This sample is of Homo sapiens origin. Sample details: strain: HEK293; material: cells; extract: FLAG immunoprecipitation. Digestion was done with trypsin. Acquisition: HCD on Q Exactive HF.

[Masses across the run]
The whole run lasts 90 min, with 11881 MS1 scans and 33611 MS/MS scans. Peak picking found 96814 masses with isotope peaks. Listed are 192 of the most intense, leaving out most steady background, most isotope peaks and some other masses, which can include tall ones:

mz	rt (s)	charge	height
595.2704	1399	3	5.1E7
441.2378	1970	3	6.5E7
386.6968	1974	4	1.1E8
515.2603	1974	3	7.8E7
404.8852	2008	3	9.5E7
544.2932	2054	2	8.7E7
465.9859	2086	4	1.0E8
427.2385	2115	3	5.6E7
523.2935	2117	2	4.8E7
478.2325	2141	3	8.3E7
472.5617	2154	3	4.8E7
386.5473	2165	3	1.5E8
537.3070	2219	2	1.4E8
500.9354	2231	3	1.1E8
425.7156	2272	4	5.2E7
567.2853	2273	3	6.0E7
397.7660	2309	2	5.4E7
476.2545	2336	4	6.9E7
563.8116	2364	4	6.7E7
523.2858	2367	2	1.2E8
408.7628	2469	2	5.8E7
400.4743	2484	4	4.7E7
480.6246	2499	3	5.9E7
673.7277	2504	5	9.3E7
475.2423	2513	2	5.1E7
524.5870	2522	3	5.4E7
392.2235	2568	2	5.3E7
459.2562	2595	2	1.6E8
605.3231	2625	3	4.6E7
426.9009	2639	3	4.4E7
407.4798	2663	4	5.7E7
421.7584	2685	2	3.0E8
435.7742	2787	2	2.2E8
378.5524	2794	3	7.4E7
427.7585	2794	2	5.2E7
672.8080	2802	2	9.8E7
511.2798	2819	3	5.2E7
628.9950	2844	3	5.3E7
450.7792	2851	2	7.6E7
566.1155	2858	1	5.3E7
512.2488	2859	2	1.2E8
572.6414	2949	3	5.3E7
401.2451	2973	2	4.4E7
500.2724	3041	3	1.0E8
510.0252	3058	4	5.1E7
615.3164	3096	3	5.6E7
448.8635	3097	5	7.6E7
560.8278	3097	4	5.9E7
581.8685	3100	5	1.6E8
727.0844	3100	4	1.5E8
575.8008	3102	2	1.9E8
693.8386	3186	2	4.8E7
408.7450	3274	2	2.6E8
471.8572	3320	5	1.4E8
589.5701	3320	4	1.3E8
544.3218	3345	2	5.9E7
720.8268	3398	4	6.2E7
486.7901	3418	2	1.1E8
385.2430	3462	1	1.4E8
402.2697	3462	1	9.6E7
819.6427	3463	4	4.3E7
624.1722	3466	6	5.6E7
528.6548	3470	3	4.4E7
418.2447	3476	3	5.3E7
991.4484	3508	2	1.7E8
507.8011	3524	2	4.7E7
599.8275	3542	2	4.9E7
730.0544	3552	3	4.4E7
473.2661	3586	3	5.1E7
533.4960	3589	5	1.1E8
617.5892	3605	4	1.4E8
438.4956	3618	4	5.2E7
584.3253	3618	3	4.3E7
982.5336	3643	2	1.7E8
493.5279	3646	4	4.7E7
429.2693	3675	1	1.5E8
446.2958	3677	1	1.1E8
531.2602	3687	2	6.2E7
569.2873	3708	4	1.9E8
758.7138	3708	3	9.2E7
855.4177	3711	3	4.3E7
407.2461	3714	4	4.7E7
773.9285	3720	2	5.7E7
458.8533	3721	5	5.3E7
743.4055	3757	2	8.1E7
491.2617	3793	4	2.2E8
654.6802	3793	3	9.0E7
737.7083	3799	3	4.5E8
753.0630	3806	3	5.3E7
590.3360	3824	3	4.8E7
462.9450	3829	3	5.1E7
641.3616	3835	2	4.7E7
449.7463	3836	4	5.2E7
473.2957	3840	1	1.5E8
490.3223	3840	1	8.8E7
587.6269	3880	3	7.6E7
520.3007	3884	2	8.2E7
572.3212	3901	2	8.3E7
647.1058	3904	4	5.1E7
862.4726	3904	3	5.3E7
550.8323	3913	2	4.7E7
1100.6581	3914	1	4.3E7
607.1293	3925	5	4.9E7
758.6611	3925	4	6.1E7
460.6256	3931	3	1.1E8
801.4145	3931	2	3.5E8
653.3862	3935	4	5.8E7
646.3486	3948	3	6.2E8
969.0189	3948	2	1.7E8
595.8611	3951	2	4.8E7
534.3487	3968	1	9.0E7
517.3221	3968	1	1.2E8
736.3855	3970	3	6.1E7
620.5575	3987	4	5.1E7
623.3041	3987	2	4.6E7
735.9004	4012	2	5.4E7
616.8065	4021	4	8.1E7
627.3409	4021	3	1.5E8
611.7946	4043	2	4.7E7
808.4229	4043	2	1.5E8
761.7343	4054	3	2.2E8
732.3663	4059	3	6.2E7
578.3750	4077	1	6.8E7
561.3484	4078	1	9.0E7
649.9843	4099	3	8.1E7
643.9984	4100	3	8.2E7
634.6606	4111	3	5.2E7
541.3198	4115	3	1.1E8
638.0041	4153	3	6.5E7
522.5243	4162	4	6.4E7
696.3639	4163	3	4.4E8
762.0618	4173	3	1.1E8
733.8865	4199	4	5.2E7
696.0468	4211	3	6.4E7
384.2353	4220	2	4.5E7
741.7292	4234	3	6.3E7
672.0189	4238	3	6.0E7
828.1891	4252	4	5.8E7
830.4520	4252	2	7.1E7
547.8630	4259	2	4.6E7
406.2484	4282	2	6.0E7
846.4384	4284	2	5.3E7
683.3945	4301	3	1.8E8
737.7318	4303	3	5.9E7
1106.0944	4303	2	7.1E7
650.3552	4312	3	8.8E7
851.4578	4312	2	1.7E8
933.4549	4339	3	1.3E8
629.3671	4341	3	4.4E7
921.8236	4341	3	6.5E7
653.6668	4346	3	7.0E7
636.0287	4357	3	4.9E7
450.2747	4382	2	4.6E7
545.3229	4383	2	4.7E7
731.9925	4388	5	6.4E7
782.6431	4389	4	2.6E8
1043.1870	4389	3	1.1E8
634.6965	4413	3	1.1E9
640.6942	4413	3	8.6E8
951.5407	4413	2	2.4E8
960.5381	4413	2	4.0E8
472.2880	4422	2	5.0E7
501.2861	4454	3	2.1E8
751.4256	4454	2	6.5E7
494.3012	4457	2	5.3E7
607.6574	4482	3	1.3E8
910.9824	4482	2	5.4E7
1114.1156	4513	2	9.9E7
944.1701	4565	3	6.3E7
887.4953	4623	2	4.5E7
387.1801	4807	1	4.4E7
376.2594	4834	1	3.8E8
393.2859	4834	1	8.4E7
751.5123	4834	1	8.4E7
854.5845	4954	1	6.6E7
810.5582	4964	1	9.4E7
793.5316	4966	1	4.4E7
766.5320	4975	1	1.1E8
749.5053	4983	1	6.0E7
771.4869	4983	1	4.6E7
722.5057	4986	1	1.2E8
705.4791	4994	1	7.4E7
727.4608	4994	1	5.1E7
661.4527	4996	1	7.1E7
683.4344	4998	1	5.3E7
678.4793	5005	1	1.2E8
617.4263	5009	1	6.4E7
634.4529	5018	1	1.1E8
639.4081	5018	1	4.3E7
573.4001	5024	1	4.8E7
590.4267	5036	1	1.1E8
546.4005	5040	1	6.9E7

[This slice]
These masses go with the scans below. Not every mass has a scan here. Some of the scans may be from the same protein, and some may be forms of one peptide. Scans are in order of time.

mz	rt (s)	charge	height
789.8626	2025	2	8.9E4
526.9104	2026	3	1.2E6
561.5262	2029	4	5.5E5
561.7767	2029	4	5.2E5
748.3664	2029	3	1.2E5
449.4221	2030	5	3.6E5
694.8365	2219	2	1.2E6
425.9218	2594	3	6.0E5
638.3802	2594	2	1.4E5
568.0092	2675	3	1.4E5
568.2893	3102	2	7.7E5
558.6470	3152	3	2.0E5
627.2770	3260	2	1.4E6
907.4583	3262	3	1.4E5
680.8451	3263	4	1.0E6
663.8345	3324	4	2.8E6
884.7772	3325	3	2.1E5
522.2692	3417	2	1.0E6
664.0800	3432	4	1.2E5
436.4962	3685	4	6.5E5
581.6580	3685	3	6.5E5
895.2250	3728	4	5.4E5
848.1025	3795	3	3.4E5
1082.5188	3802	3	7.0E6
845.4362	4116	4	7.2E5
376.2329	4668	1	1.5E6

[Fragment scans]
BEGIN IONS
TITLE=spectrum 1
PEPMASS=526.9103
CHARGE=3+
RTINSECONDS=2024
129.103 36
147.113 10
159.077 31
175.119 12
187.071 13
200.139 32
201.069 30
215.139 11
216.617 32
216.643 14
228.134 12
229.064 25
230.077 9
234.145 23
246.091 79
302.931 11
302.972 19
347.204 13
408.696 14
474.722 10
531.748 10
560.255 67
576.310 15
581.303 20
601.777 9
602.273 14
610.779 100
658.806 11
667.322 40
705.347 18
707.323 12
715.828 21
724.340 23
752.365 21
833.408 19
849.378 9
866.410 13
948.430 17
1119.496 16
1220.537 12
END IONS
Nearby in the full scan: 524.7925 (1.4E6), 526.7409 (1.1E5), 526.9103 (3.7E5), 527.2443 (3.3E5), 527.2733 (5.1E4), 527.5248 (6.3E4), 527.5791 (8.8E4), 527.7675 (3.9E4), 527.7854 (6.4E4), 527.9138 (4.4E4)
Assigned peaks: y1 = 147.11, y2 = 234.15, y5 = 576.31, y6 = 705.35, y7 = 833.41, y8 = 948.43, y8^2+ = 474.72, y9^2+ = 531.75, y10 = 1119.50, y10^2+ = 560.26, y11 = 1220.54, y11^2+ = 610.78, y12^2+ = 667.32, y13^2+ = 724.34, b2 = 246.09, y1-H2O = 129.10, y7-NH3^2+ = 408.70, y11-H2O^2+ = 601.78, y11-NH3^2+ = 602.27, y12-NH3^2+ = 658.81, y13-NH3^2+ = 715.83, b2-NH3 = 229.06, internal-TG = 159.08, internal-EG = 187.07, internal-NL-CO = 200.14, internal-LT = 215.14, internal-NL = 228.13, internal-ND = 230.08
Candidate peptides:
1. MNLTGNDQEGRESK [secure]

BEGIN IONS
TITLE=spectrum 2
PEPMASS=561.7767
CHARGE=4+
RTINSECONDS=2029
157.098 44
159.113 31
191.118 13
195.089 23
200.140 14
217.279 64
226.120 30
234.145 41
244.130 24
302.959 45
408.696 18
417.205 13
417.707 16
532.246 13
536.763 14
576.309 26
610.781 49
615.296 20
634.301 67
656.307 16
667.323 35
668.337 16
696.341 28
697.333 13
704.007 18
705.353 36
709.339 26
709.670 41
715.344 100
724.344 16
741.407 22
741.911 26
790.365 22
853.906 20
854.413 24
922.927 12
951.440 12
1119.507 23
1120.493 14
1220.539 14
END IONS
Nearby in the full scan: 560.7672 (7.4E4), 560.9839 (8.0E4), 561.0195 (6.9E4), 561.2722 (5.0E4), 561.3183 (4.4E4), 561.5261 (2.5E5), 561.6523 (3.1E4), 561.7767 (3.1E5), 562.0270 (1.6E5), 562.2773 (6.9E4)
Assigned peaks: y2 = 234.15, y5 = 576.31, y6 = 705.35, y7^2+ = 417.21, y10 = 1119.51, y11 = 1220.54, y11^2+ = 610.78, y12^2+ = 667.32, y13^2+ = 724.34, y15^2+ = 853.91, y16^3+ = 615.30, y17^3+ = 634.30, y19^3+ = 696.34, y20^3+ = 715.34, y20^4+ = 536.76, b2 = 157.10, b3 = 244.13, y7-NH3^2+ = 408.70, b3-H2O = 226.12, b14-NH3^2+ = 697.33, internal-GH = 195.09, y7^2+ 13C = 417.71, y15^2+ 13C = 854.41
Candidate peptides:
1. VGSVGHKMNLTGNDQEGRESK as its M+1 isotope [probable]

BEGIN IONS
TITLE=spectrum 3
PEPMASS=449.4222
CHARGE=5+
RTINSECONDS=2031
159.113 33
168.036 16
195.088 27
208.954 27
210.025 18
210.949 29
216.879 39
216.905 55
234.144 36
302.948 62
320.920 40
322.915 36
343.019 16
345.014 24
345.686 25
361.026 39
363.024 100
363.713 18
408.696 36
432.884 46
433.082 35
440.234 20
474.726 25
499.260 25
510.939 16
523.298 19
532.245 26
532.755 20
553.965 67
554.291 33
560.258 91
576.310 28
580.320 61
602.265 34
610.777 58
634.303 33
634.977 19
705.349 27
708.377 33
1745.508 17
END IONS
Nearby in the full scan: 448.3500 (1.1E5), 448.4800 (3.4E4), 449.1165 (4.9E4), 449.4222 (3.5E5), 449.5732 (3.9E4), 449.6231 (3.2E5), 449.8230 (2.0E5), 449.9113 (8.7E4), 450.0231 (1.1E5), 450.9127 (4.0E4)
Against scan 1, the neutral mass is about 664.37 Da heavier. Recurring here: that scan's y2, y5, y6, y8^2+, y10^2+ and y11^2+.
Assigned peaks: y2 = 234.14, y5 = 576.31, y6 = 705.35, y8^2+ = 474.73, y10^2+ = 560.26, y11^2+ = 610.78, y17^3+ = 634.30, y7-NH3^2+ = 408.70, y11-NH3^2+ = 602.27, b11-NH3^2+ = 554.29
Candidate peptides:
1. VGSVGHKMNLTGNDQEGRESK [probable]

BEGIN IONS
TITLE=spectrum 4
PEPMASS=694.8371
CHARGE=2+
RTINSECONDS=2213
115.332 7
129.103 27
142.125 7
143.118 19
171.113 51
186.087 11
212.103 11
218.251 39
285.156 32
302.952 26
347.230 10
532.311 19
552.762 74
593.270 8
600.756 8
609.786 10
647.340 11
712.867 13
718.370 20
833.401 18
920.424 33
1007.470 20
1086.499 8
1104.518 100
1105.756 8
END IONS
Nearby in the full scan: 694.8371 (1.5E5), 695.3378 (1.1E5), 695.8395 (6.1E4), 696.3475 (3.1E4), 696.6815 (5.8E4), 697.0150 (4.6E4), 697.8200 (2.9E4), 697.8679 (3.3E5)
Assigned peaks: y3 = 347.23, y5 = 532.31, y6 = 647.34, y7 = 718.37, y8 = 833.40, y9 = 920.42, y10 = 1007.47, y11 = 1104.52, y11^2+ = 552.76, y12^2+ = 609.79, b2 = 171.11, b3 = 285.16, y1-H2O = 129.10, y11-H2O = 1086.50, a2 = 143.12, internal-AN = 186.09, internal-NP = 212.10
Candidate peptides:
1. VANPSSDADGQSLK [secure]

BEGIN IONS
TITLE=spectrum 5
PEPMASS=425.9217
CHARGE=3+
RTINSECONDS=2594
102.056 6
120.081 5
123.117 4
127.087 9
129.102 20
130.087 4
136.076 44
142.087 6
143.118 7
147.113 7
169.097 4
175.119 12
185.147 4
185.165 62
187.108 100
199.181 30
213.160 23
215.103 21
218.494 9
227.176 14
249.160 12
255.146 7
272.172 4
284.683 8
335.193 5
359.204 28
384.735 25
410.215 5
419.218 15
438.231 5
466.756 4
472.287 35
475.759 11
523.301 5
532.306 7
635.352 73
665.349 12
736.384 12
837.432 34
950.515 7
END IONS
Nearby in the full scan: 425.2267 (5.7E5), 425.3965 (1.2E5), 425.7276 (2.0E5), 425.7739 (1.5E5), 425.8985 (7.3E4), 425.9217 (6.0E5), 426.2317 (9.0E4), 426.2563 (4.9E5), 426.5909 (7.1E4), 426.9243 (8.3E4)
Assigned peaks: y1 = 147.11, y3 = 335.19, y6 = 665.35, y7 = 736.38, y8 = 837.43, y8^2+ = 419.22, y9 = 950.52, y9^2+ = 475.76, y10^2+ = 532.31, b2 = 213.16, y1-H2O = 129.10, y1-NH3 = 130.09, y8-H2O^2+ = 410.22, y9-H2O^2+ = 466.76, y10-H2O^2+ = 523.30, a2 = 185.17
Candidate peptides:
1. LVLLTASKDSTK [secure]

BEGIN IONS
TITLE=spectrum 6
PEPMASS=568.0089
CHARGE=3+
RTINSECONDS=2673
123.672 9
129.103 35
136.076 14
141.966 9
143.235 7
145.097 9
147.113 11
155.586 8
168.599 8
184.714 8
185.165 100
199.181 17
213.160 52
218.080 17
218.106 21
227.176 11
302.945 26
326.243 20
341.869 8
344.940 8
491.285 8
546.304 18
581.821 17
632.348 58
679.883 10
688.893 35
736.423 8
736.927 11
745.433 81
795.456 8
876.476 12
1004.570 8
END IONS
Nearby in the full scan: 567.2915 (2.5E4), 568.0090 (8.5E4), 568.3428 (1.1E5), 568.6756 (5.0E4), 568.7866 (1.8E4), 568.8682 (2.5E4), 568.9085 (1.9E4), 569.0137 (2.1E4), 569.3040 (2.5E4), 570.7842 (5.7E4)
Compared with scan 5, the neutral mass is about 426.26 Da heavier. Shared peaks include that scan's b2 and y1. Moved by the same mass, divided by the ion's charge: scan 5's y8^2+ to 632.35 (y13^2+ here), y9^2+ to 688.89 (y14^2+ here), y10^2+ to 745.43 (y15^2+ here).
Assigned peaks: y1 = 147.11, y9 = 876.48, y10 = 1004.57, y11^2+ = 546.30, y12^2+ = 581.82, y13^2+ = 632.35, y14^2+ = 688.89, y15^2+ = 745.43, b2 = 213.16, b3 = 326.24, y1-H2O = 129.10, y14-H2O^2+ = 679.88, y15-H2O^2+ = 736.42, y15-NH3^2+ = 736.93, a2 = 185.17, internal-LL-CO = 199.18, internal-LL = 227.18
Candidate peptides:
1. LVLLTASKDSTKVAGAK [secure]

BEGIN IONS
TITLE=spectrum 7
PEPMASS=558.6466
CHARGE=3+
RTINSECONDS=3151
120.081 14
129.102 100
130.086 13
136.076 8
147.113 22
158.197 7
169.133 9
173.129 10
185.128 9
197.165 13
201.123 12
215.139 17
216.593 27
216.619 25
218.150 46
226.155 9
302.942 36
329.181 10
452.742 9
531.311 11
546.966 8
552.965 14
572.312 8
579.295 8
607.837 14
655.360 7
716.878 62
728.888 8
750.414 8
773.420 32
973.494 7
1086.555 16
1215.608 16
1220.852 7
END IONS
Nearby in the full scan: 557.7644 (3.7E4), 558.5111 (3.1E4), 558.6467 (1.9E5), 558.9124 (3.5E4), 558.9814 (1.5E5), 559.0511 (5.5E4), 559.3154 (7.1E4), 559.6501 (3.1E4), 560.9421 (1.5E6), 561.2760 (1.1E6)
Assigned peaks: y1 = 147.11, y2 = 218.15, y5 = 531.31, y13^2+ = 716.88, y14^2+ = 773.42, b10^2+ = 572.31, b11^2+ = 607.84, b13^2+ = 728.89, y1-H2O = 129.10, y1-NH3 = 130.09, y2-NH3 = 201.12, y3-H2O = 329.18, b12-H2O^2+ = 655.36, prec-NH3^3+ = 552.97, internal-AI = 185.13, internal-LT = 215.14
Candidate peptides:
1. KLTGMERDLVAIEAK [probable]

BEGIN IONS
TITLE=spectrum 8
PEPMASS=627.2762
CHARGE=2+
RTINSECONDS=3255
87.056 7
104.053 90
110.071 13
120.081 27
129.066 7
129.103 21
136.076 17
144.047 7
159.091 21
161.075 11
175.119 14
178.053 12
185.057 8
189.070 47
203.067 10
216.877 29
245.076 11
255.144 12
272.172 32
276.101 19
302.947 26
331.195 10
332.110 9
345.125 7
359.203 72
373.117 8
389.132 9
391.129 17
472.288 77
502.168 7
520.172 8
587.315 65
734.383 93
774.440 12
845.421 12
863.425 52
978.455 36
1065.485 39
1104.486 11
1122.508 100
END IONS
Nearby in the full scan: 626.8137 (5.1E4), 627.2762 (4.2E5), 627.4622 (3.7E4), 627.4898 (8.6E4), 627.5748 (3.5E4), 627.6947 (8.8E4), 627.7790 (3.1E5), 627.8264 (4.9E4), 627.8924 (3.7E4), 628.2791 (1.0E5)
Assigned peaks: y1 = 175.12, y2 = 272.17, y3 = 359.20, y4 = 472.29, y5 = 587.32, y6 = 734.38, y7 = 863.43, y8 = 978.46, y9 = 1065.49, y10 = 1122.51, b2 = 189.07, b3 = 276.10, b4 = 391.13, b5 = 520.17, y2-NH3 = 255.14, y7-H2O = 845.42, y10-H2O = 1104.49, b4-H2O = 373.12, a2 = 161.08, internal-SD-H2O = 185.06, internal-SD = 203.07, internal-DE = 245.08, internal-SDE = 332.11, internal-GSDE = 389.13, immonium M = 104.05, immonium F = 120.08
Candidate peptides:
1. MGSDEFDISPR [secure]

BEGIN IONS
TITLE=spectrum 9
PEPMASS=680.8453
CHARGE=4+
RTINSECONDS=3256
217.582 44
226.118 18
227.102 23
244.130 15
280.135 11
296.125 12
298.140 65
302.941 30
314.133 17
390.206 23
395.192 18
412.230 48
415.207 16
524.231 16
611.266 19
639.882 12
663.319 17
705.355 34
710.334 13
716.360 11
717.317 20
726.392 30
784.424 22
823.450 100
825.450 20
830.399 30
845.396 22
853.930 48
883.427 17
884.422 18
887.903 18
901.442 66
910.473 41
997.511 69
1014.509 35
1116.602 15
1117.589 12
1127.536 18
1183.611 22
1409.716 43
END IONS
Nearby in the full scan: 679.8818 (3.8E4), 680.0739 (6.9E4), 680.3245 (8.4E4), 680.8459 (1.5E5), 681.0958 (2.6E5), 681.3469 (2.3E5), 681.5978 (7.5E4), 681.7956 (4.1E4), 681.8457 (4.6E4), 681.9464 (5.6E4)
Assigned peaks: y3 = 415.21, y6 = 726.39, y7 = 823.45, y7^2+ = 412.23, y8 = 910.47, y9 = 997.51, y11 = 1183.61, y13 = 1409.72, y13^2+ = 705.36, y16^2+ = 853.93, b10 = 901.44, b11 = 1014.51, y16-NH3^2+ = 845.40, b10-H2O = 883.43, b10-NH3 = 884.42, internal-EP = 227.10, internal-PES-H2O = 296.13, internal-PAE = 298.14, internal-PES = 314.13, internal-PAEP = 395.19, internal-PAEPE = 524.23, internal-PAEPES = 611.27
Candidate peptides:
1. AIDGGKNTSGLPAEPESVSSPPTLHMK [probable]

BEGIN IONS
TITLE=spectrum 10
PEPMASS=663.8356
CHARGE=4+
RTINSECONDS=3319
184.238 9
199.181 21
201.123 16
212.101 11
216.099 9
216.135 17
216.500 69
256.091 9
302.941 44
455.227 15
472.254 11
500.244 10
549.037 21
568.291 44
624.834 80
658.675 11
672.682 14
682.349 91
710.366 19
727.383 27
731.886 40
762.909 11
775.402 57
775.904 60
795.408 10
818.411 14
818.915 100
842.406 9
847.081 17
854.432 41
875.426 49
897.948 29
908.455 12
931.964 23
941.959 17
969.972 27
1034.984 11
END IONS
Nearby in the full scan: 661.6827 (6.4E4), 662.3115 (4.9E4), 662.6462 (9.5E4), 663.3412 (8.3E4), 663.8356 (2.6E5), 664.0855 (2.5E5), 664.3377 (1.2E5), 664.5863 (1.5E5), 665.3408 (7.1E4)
Assigned peaks: y9^2+ = 568.29, y10^2+ = 624.83, y11^2+ = 682.35, y12^2+ = 731.89, y13^2+ = 775.40, y14^2+ = 818.92, y15^2+ = 854.43, y16^2+ = 897.95, y18^2+ = 969.97, y23^3+ = 847.08, b2 = 201.12, b10-NH3^2+ = 500.24, internal-SK = 216.14, internal-SKQQ = 472.25, y13^2+ 13C = 775.90
Candidate peptides:
1. ISKQQEGSSASSVDLGQMFINNRR [probable]

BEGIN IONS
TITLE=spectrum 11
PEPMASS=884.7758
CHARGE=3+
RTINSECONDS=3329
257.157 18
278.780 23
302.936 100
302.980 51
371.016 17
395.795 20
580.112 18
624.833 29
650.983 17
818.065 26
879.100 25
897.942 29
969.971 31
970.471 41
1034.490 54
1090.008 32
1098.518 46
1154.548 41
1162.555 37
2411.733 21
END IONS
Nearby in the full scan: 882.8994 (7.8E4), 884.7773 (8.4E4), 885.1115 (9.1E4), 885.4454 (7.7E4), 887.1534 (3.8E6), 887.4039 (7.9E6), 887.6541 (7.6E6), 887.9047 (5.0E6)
Same neutral mass as scan 10, at another charge and at about the same time. The peaks in common include scan 10's y10^2+, y16^2+ and y18^2+.
Assigned peaks: y10^2+ = 624.83, y16^2+ = 897.94, y18^2+ = 969.97, y19^2+ = 1034.49, y20^2+ = 1098.52, y21^2+ = 1162.56, y22^3+ = 818.07, y20-NH3^2+ = 1090.01, prec-NH3^3+ = 879.10, internal-KQ = 257.16, y18^2+ 13C = 970.47
Candidate peptides:
1. ISKQQEGSSASSVDLGQMFINNRR [probable]

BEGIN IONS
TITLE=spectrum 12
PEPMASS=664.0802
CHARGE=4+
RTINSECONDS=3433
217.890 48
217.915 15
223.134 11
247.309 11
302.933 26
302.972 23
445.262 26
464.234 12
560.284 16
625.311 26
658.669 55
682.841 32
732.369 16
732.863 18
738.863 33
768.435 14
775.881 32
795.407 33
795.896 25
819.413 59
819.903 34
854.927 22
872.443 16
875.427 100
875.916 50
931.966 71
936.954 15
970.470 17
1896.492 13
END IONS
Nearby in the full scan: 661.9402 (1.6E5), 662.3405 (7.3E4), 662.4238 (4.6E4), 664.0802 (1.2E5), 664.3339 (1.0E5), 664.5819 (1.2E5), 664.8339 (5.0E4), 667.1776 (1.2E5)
Against scan 10, this peptide measures about 0.98 Da heavier. Moved by the same mass, divided by the ion's charge: that scan's y11^2+ to 682.84, y12^2+ to 732.37, y13^2+ to 775.88, y14^2+ to 819.41, y15^2+ to 854.93.
Assigned peaks: y3 = 445.26, y3^2+ = 223.13, y4 = 560.28, y11^2+ = 682.84, y12^2+ = 732.37, y13^2+ = 775.88, y14^2+ = 819.41, y15^2+ = 854.93, y18^2+ = 970.47, b9-H2O^2+ = 464.23
Candidate peptides:
1. ISKQQEGSSASSVDLGQMFIN[+0.9840]NRR [probable]

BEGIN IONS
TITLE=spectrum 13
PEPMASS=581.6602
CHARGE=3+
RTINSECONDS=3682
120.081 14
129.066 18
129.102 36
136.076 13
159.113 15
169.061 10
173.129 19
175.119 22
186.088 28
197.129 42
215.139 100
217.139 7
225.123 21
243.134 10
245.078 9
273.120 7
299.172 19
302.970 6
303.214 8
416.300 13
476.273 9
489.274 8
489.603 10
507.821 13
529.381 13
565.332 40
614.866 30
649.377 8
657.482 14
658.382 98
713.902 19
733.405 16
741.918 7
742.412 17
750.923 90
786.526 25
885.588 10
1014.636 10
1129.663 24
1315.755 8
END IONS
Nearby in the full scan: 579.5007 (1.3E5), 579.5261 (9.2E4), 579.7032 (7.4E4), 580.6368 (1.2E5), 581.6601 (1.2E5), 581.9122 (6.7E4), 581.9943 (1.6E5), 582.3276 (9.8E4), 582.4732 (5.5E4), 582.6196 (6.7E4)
Assigned peaks: y1 = 175.12, y2 = 303.21, y3 = 416.30, y4 = 529.38, y5 = 657.48, y6 = 786.53, y7 = 885.59, y8 = 1014.64, y8^2+ = 507.82, y9 = 1129.66, y9^2+ = 565.33, y10^2+ = 614.87, y11 = 1315.76, y11^2+ = 658.38, y13^2+ = 750.92, b2 = 243.13, y11-H2O^2+ = 649.38, y12-NH3^2+ = 713.90, y13-H2O^2+ = 741.92, y13-NH3^2+ = 742.41, b2-H2O = 225.12, a2 = 215.14, internal-GQ = 186.09, internal-DE = 245.08, internal-GQS = 273.12, internal-IGQ = 299.17
Candidate peptides:
1. EIGQSVDEVEKLIKR [secure]

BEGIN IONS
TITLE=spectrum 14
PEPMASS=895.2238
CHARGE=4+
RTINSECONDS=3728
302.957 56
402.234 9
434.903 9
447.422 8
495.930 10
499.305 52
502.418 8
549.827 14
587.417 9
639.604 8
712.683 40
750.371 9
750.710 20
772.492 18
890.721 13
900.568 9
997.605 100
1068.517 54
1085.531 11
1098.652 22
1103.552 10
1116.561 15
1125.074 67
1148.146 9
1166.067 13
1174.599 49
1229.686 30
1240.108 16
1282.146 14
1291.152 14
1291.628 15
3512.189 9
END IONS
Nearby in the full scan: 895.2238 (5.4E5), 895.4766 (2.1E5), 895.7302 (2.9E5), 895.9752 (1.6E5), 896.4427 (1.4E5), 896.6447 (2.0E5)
Assigned peaks: y5 = 587.42, y7 = 772.49, y8 = 900.57, y9 = 997.61, y9^2+ = 499.31, y10 = 1098.65, y10^2+ = 549.83, y11 = 1229.69, b10 = 1103.55, b20^2+ = 1068.52, b20^3+ = 712.68, b21^2+ = 1125.07, b21^3+ = 750.37, b22^2+ = 1174.60, b23^2+ = 1240.11, b10-H2O = 1085.53, b21-NH3^2+ = 1116.56, b22-NH3^2+ = 1166.07, b24-NH3^2+ = 1282.15, prec-NH3^4+ = 890.72, b21^3+ 13C = 750.71
Candidate peptides:
1. KKDQATENTSPLNTPHTSANLVMTPQGQLLTLK as its M+1 isotope [probable]

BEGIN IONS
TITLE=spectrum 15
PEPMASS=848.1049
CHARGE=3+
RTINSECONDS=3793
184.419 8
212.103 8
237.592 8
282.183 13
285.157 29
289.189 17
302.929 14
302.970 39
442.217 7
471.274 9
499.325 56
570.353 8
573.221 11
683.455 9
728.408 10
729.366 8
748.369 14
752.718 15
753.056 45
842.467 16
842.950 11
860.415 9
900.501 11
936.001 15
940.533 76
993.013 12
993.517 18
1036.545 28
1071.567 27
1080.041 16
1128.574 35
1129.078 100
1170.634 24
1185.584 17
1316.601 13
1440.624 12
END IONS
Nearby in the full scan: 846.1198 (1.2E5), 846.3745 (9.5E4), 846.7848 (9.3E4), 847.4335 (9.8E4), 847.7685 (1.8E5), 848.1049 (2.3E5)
Assigned peaks: y3 = 289.19, y5 = 499.33, y6 = 570.35, y7 = 683.46, y9 = 940.53, y10 = 1071.57, y11 = 1170.63, y16^2+ = 842.47, y19^2+ = 993.01, y20^2+ = 1036.55, y21^2+ = 1080.04, y22^2+ = 1128.57, y22^3+ = 752.72, y23^2+ = 1185.58, b3 = 285.16, internal-NP = 212.10, internal-LAP = 282.18, y22^3+ 13C = 753.06, y19^2+ 13C = 993.52, y22^2+ 13C = 1129.08
Candidate peptides:
1. VANPSSDADGQSLKVMPC[+57.0215]LAPIAAK as its M+2 isotope [secure]

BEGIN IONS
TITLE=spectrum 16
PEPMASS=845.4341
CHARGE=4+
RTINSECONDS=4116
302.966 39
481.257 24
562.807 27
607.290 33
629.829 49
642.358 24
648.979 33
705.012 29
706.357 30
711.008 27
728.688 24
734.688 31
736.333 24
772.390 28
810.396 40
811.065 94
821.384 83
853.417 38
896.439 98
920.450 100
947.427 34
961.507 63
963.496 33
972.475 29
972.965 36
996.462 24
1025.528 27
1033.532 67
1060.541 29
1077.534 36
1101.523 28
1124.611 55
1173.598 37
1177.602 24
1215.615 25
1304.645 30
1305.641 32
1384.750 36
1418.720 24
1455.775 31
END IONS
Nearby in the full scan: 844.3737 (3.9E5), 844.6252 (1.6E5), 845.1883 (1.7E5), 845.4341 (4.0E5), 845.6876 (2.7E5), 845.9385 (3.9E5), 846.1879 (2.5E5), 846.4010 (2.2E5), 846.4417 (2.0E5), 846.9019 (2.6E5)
Assigned peaks: y5 = 607.29, y6 = 706.36, y7 = 821.38, y8 = 920.45, y9 = 1033.53, y11^2+ = 629.83, b6 = 642.36, b10 = 1025.53, b11 = 1124.61, b11^2+ = 562.81, b13 = 1384.75, b14 = 1455.78, b20^2+ = 1060.54, y16-NH3^2+ = 896.44
Candidate peptides:
1. DGRVTLGPTQVFLANKDSGYPQIVDVSNMQK as its M+1 isotope [probable]

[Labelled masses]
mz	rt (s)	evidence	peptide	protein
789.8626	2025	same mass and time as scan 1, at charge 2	MNLTGNDQEGRESK	MGA
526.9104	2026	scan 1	MNLTGNDQEGRESK	MGA
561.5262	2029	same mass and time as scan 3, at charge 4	VGSVGHKMNLTGNDQEGRESK	MGA
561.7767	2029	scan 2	VGSVGHKMNLTGNDQEGRESK as its M+1 isotope	MGA
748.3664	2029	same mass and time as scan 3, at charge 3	VGSVGHKMNLTGNDQEGRESK	MGA
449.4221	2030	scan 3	VGSVGHKMNLTGNDQEGRESK	MGA
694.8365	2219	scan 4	VANPSSDADGQSLK	MGA
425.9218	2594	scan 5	LVLLTASKDSTK	FLYWCH2
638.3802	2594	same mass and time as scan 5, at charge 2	LVLLTASKDSTK	FLYWCH2
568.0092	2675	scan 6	LVLLTASKDSTKVAGAK	FLYWCH2
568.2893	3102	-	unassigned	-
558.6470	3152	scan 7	KLTGMERDLVAIEAK	SPTBN1
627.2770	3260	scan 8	MGSDEFDISPR	MGA
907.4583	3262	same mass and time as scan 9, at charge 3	AIDGGKNTSGLPAEPESVSSPPTLHMK	MGA
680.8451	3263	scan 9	AIDGGKNTSGLPAEPESVSSPPTLHMK	MGA
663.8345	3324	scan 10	ISKQQEGSSASSVDLGQMFINNRR	MGA
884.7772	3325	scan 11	ISKQQEGSSASSVDLGQMFINNRR	MGA
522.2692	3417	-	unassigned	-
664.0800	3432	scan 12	ISKQQEGSSASSVDLGQMFIN[+0.9840]NRR	MGA
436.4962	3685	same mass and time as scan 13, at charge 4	EIGQSVDEVEKLIKR	SPTBN1
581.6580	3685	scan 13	EIGQSVDEVEKLIKR	SPTBN1
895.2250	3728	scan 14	KKDQATENTSPLNTPHTSANLVMTPQGQLLTLK as its M+1 isotope	MGA
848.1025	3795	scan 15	VANPSSDADGQSLKVMPC[+57.0215]LAPIAAK as its M+2 isotope	MGA
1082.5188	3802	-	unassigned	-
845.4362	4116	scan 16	DGRVTLGPTQVFLANKDSGYPQIVDVSNMQK as its M+1 isotope	MGA
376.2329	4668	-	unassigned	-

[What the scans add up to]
- Scans 1, 2, 3, 4, 8, 9, 10, 11, 12, 14, 15 and 16: 9 peptides of MAX gene-associated protein (MGA, Q8IWI9). These scans cover residues 2533-2567, 2576-2608, 2708-2738, 2944-2970 and 2996-3041 of its 3065 residues.
- Scans 5 and 6: 2 peptides of FLYWCH family member 2 (FLYWCH2, Q96CP2). These scans cover residues 42-58 of its 140 residues.
- Scans 7 and 13: 2 peptides of Spectrin beta chain, non-erythrocytic 1 (SPTBN1, Q01082). These scans cover residues 997-1011 and 2044-2058 of its 2364 residues.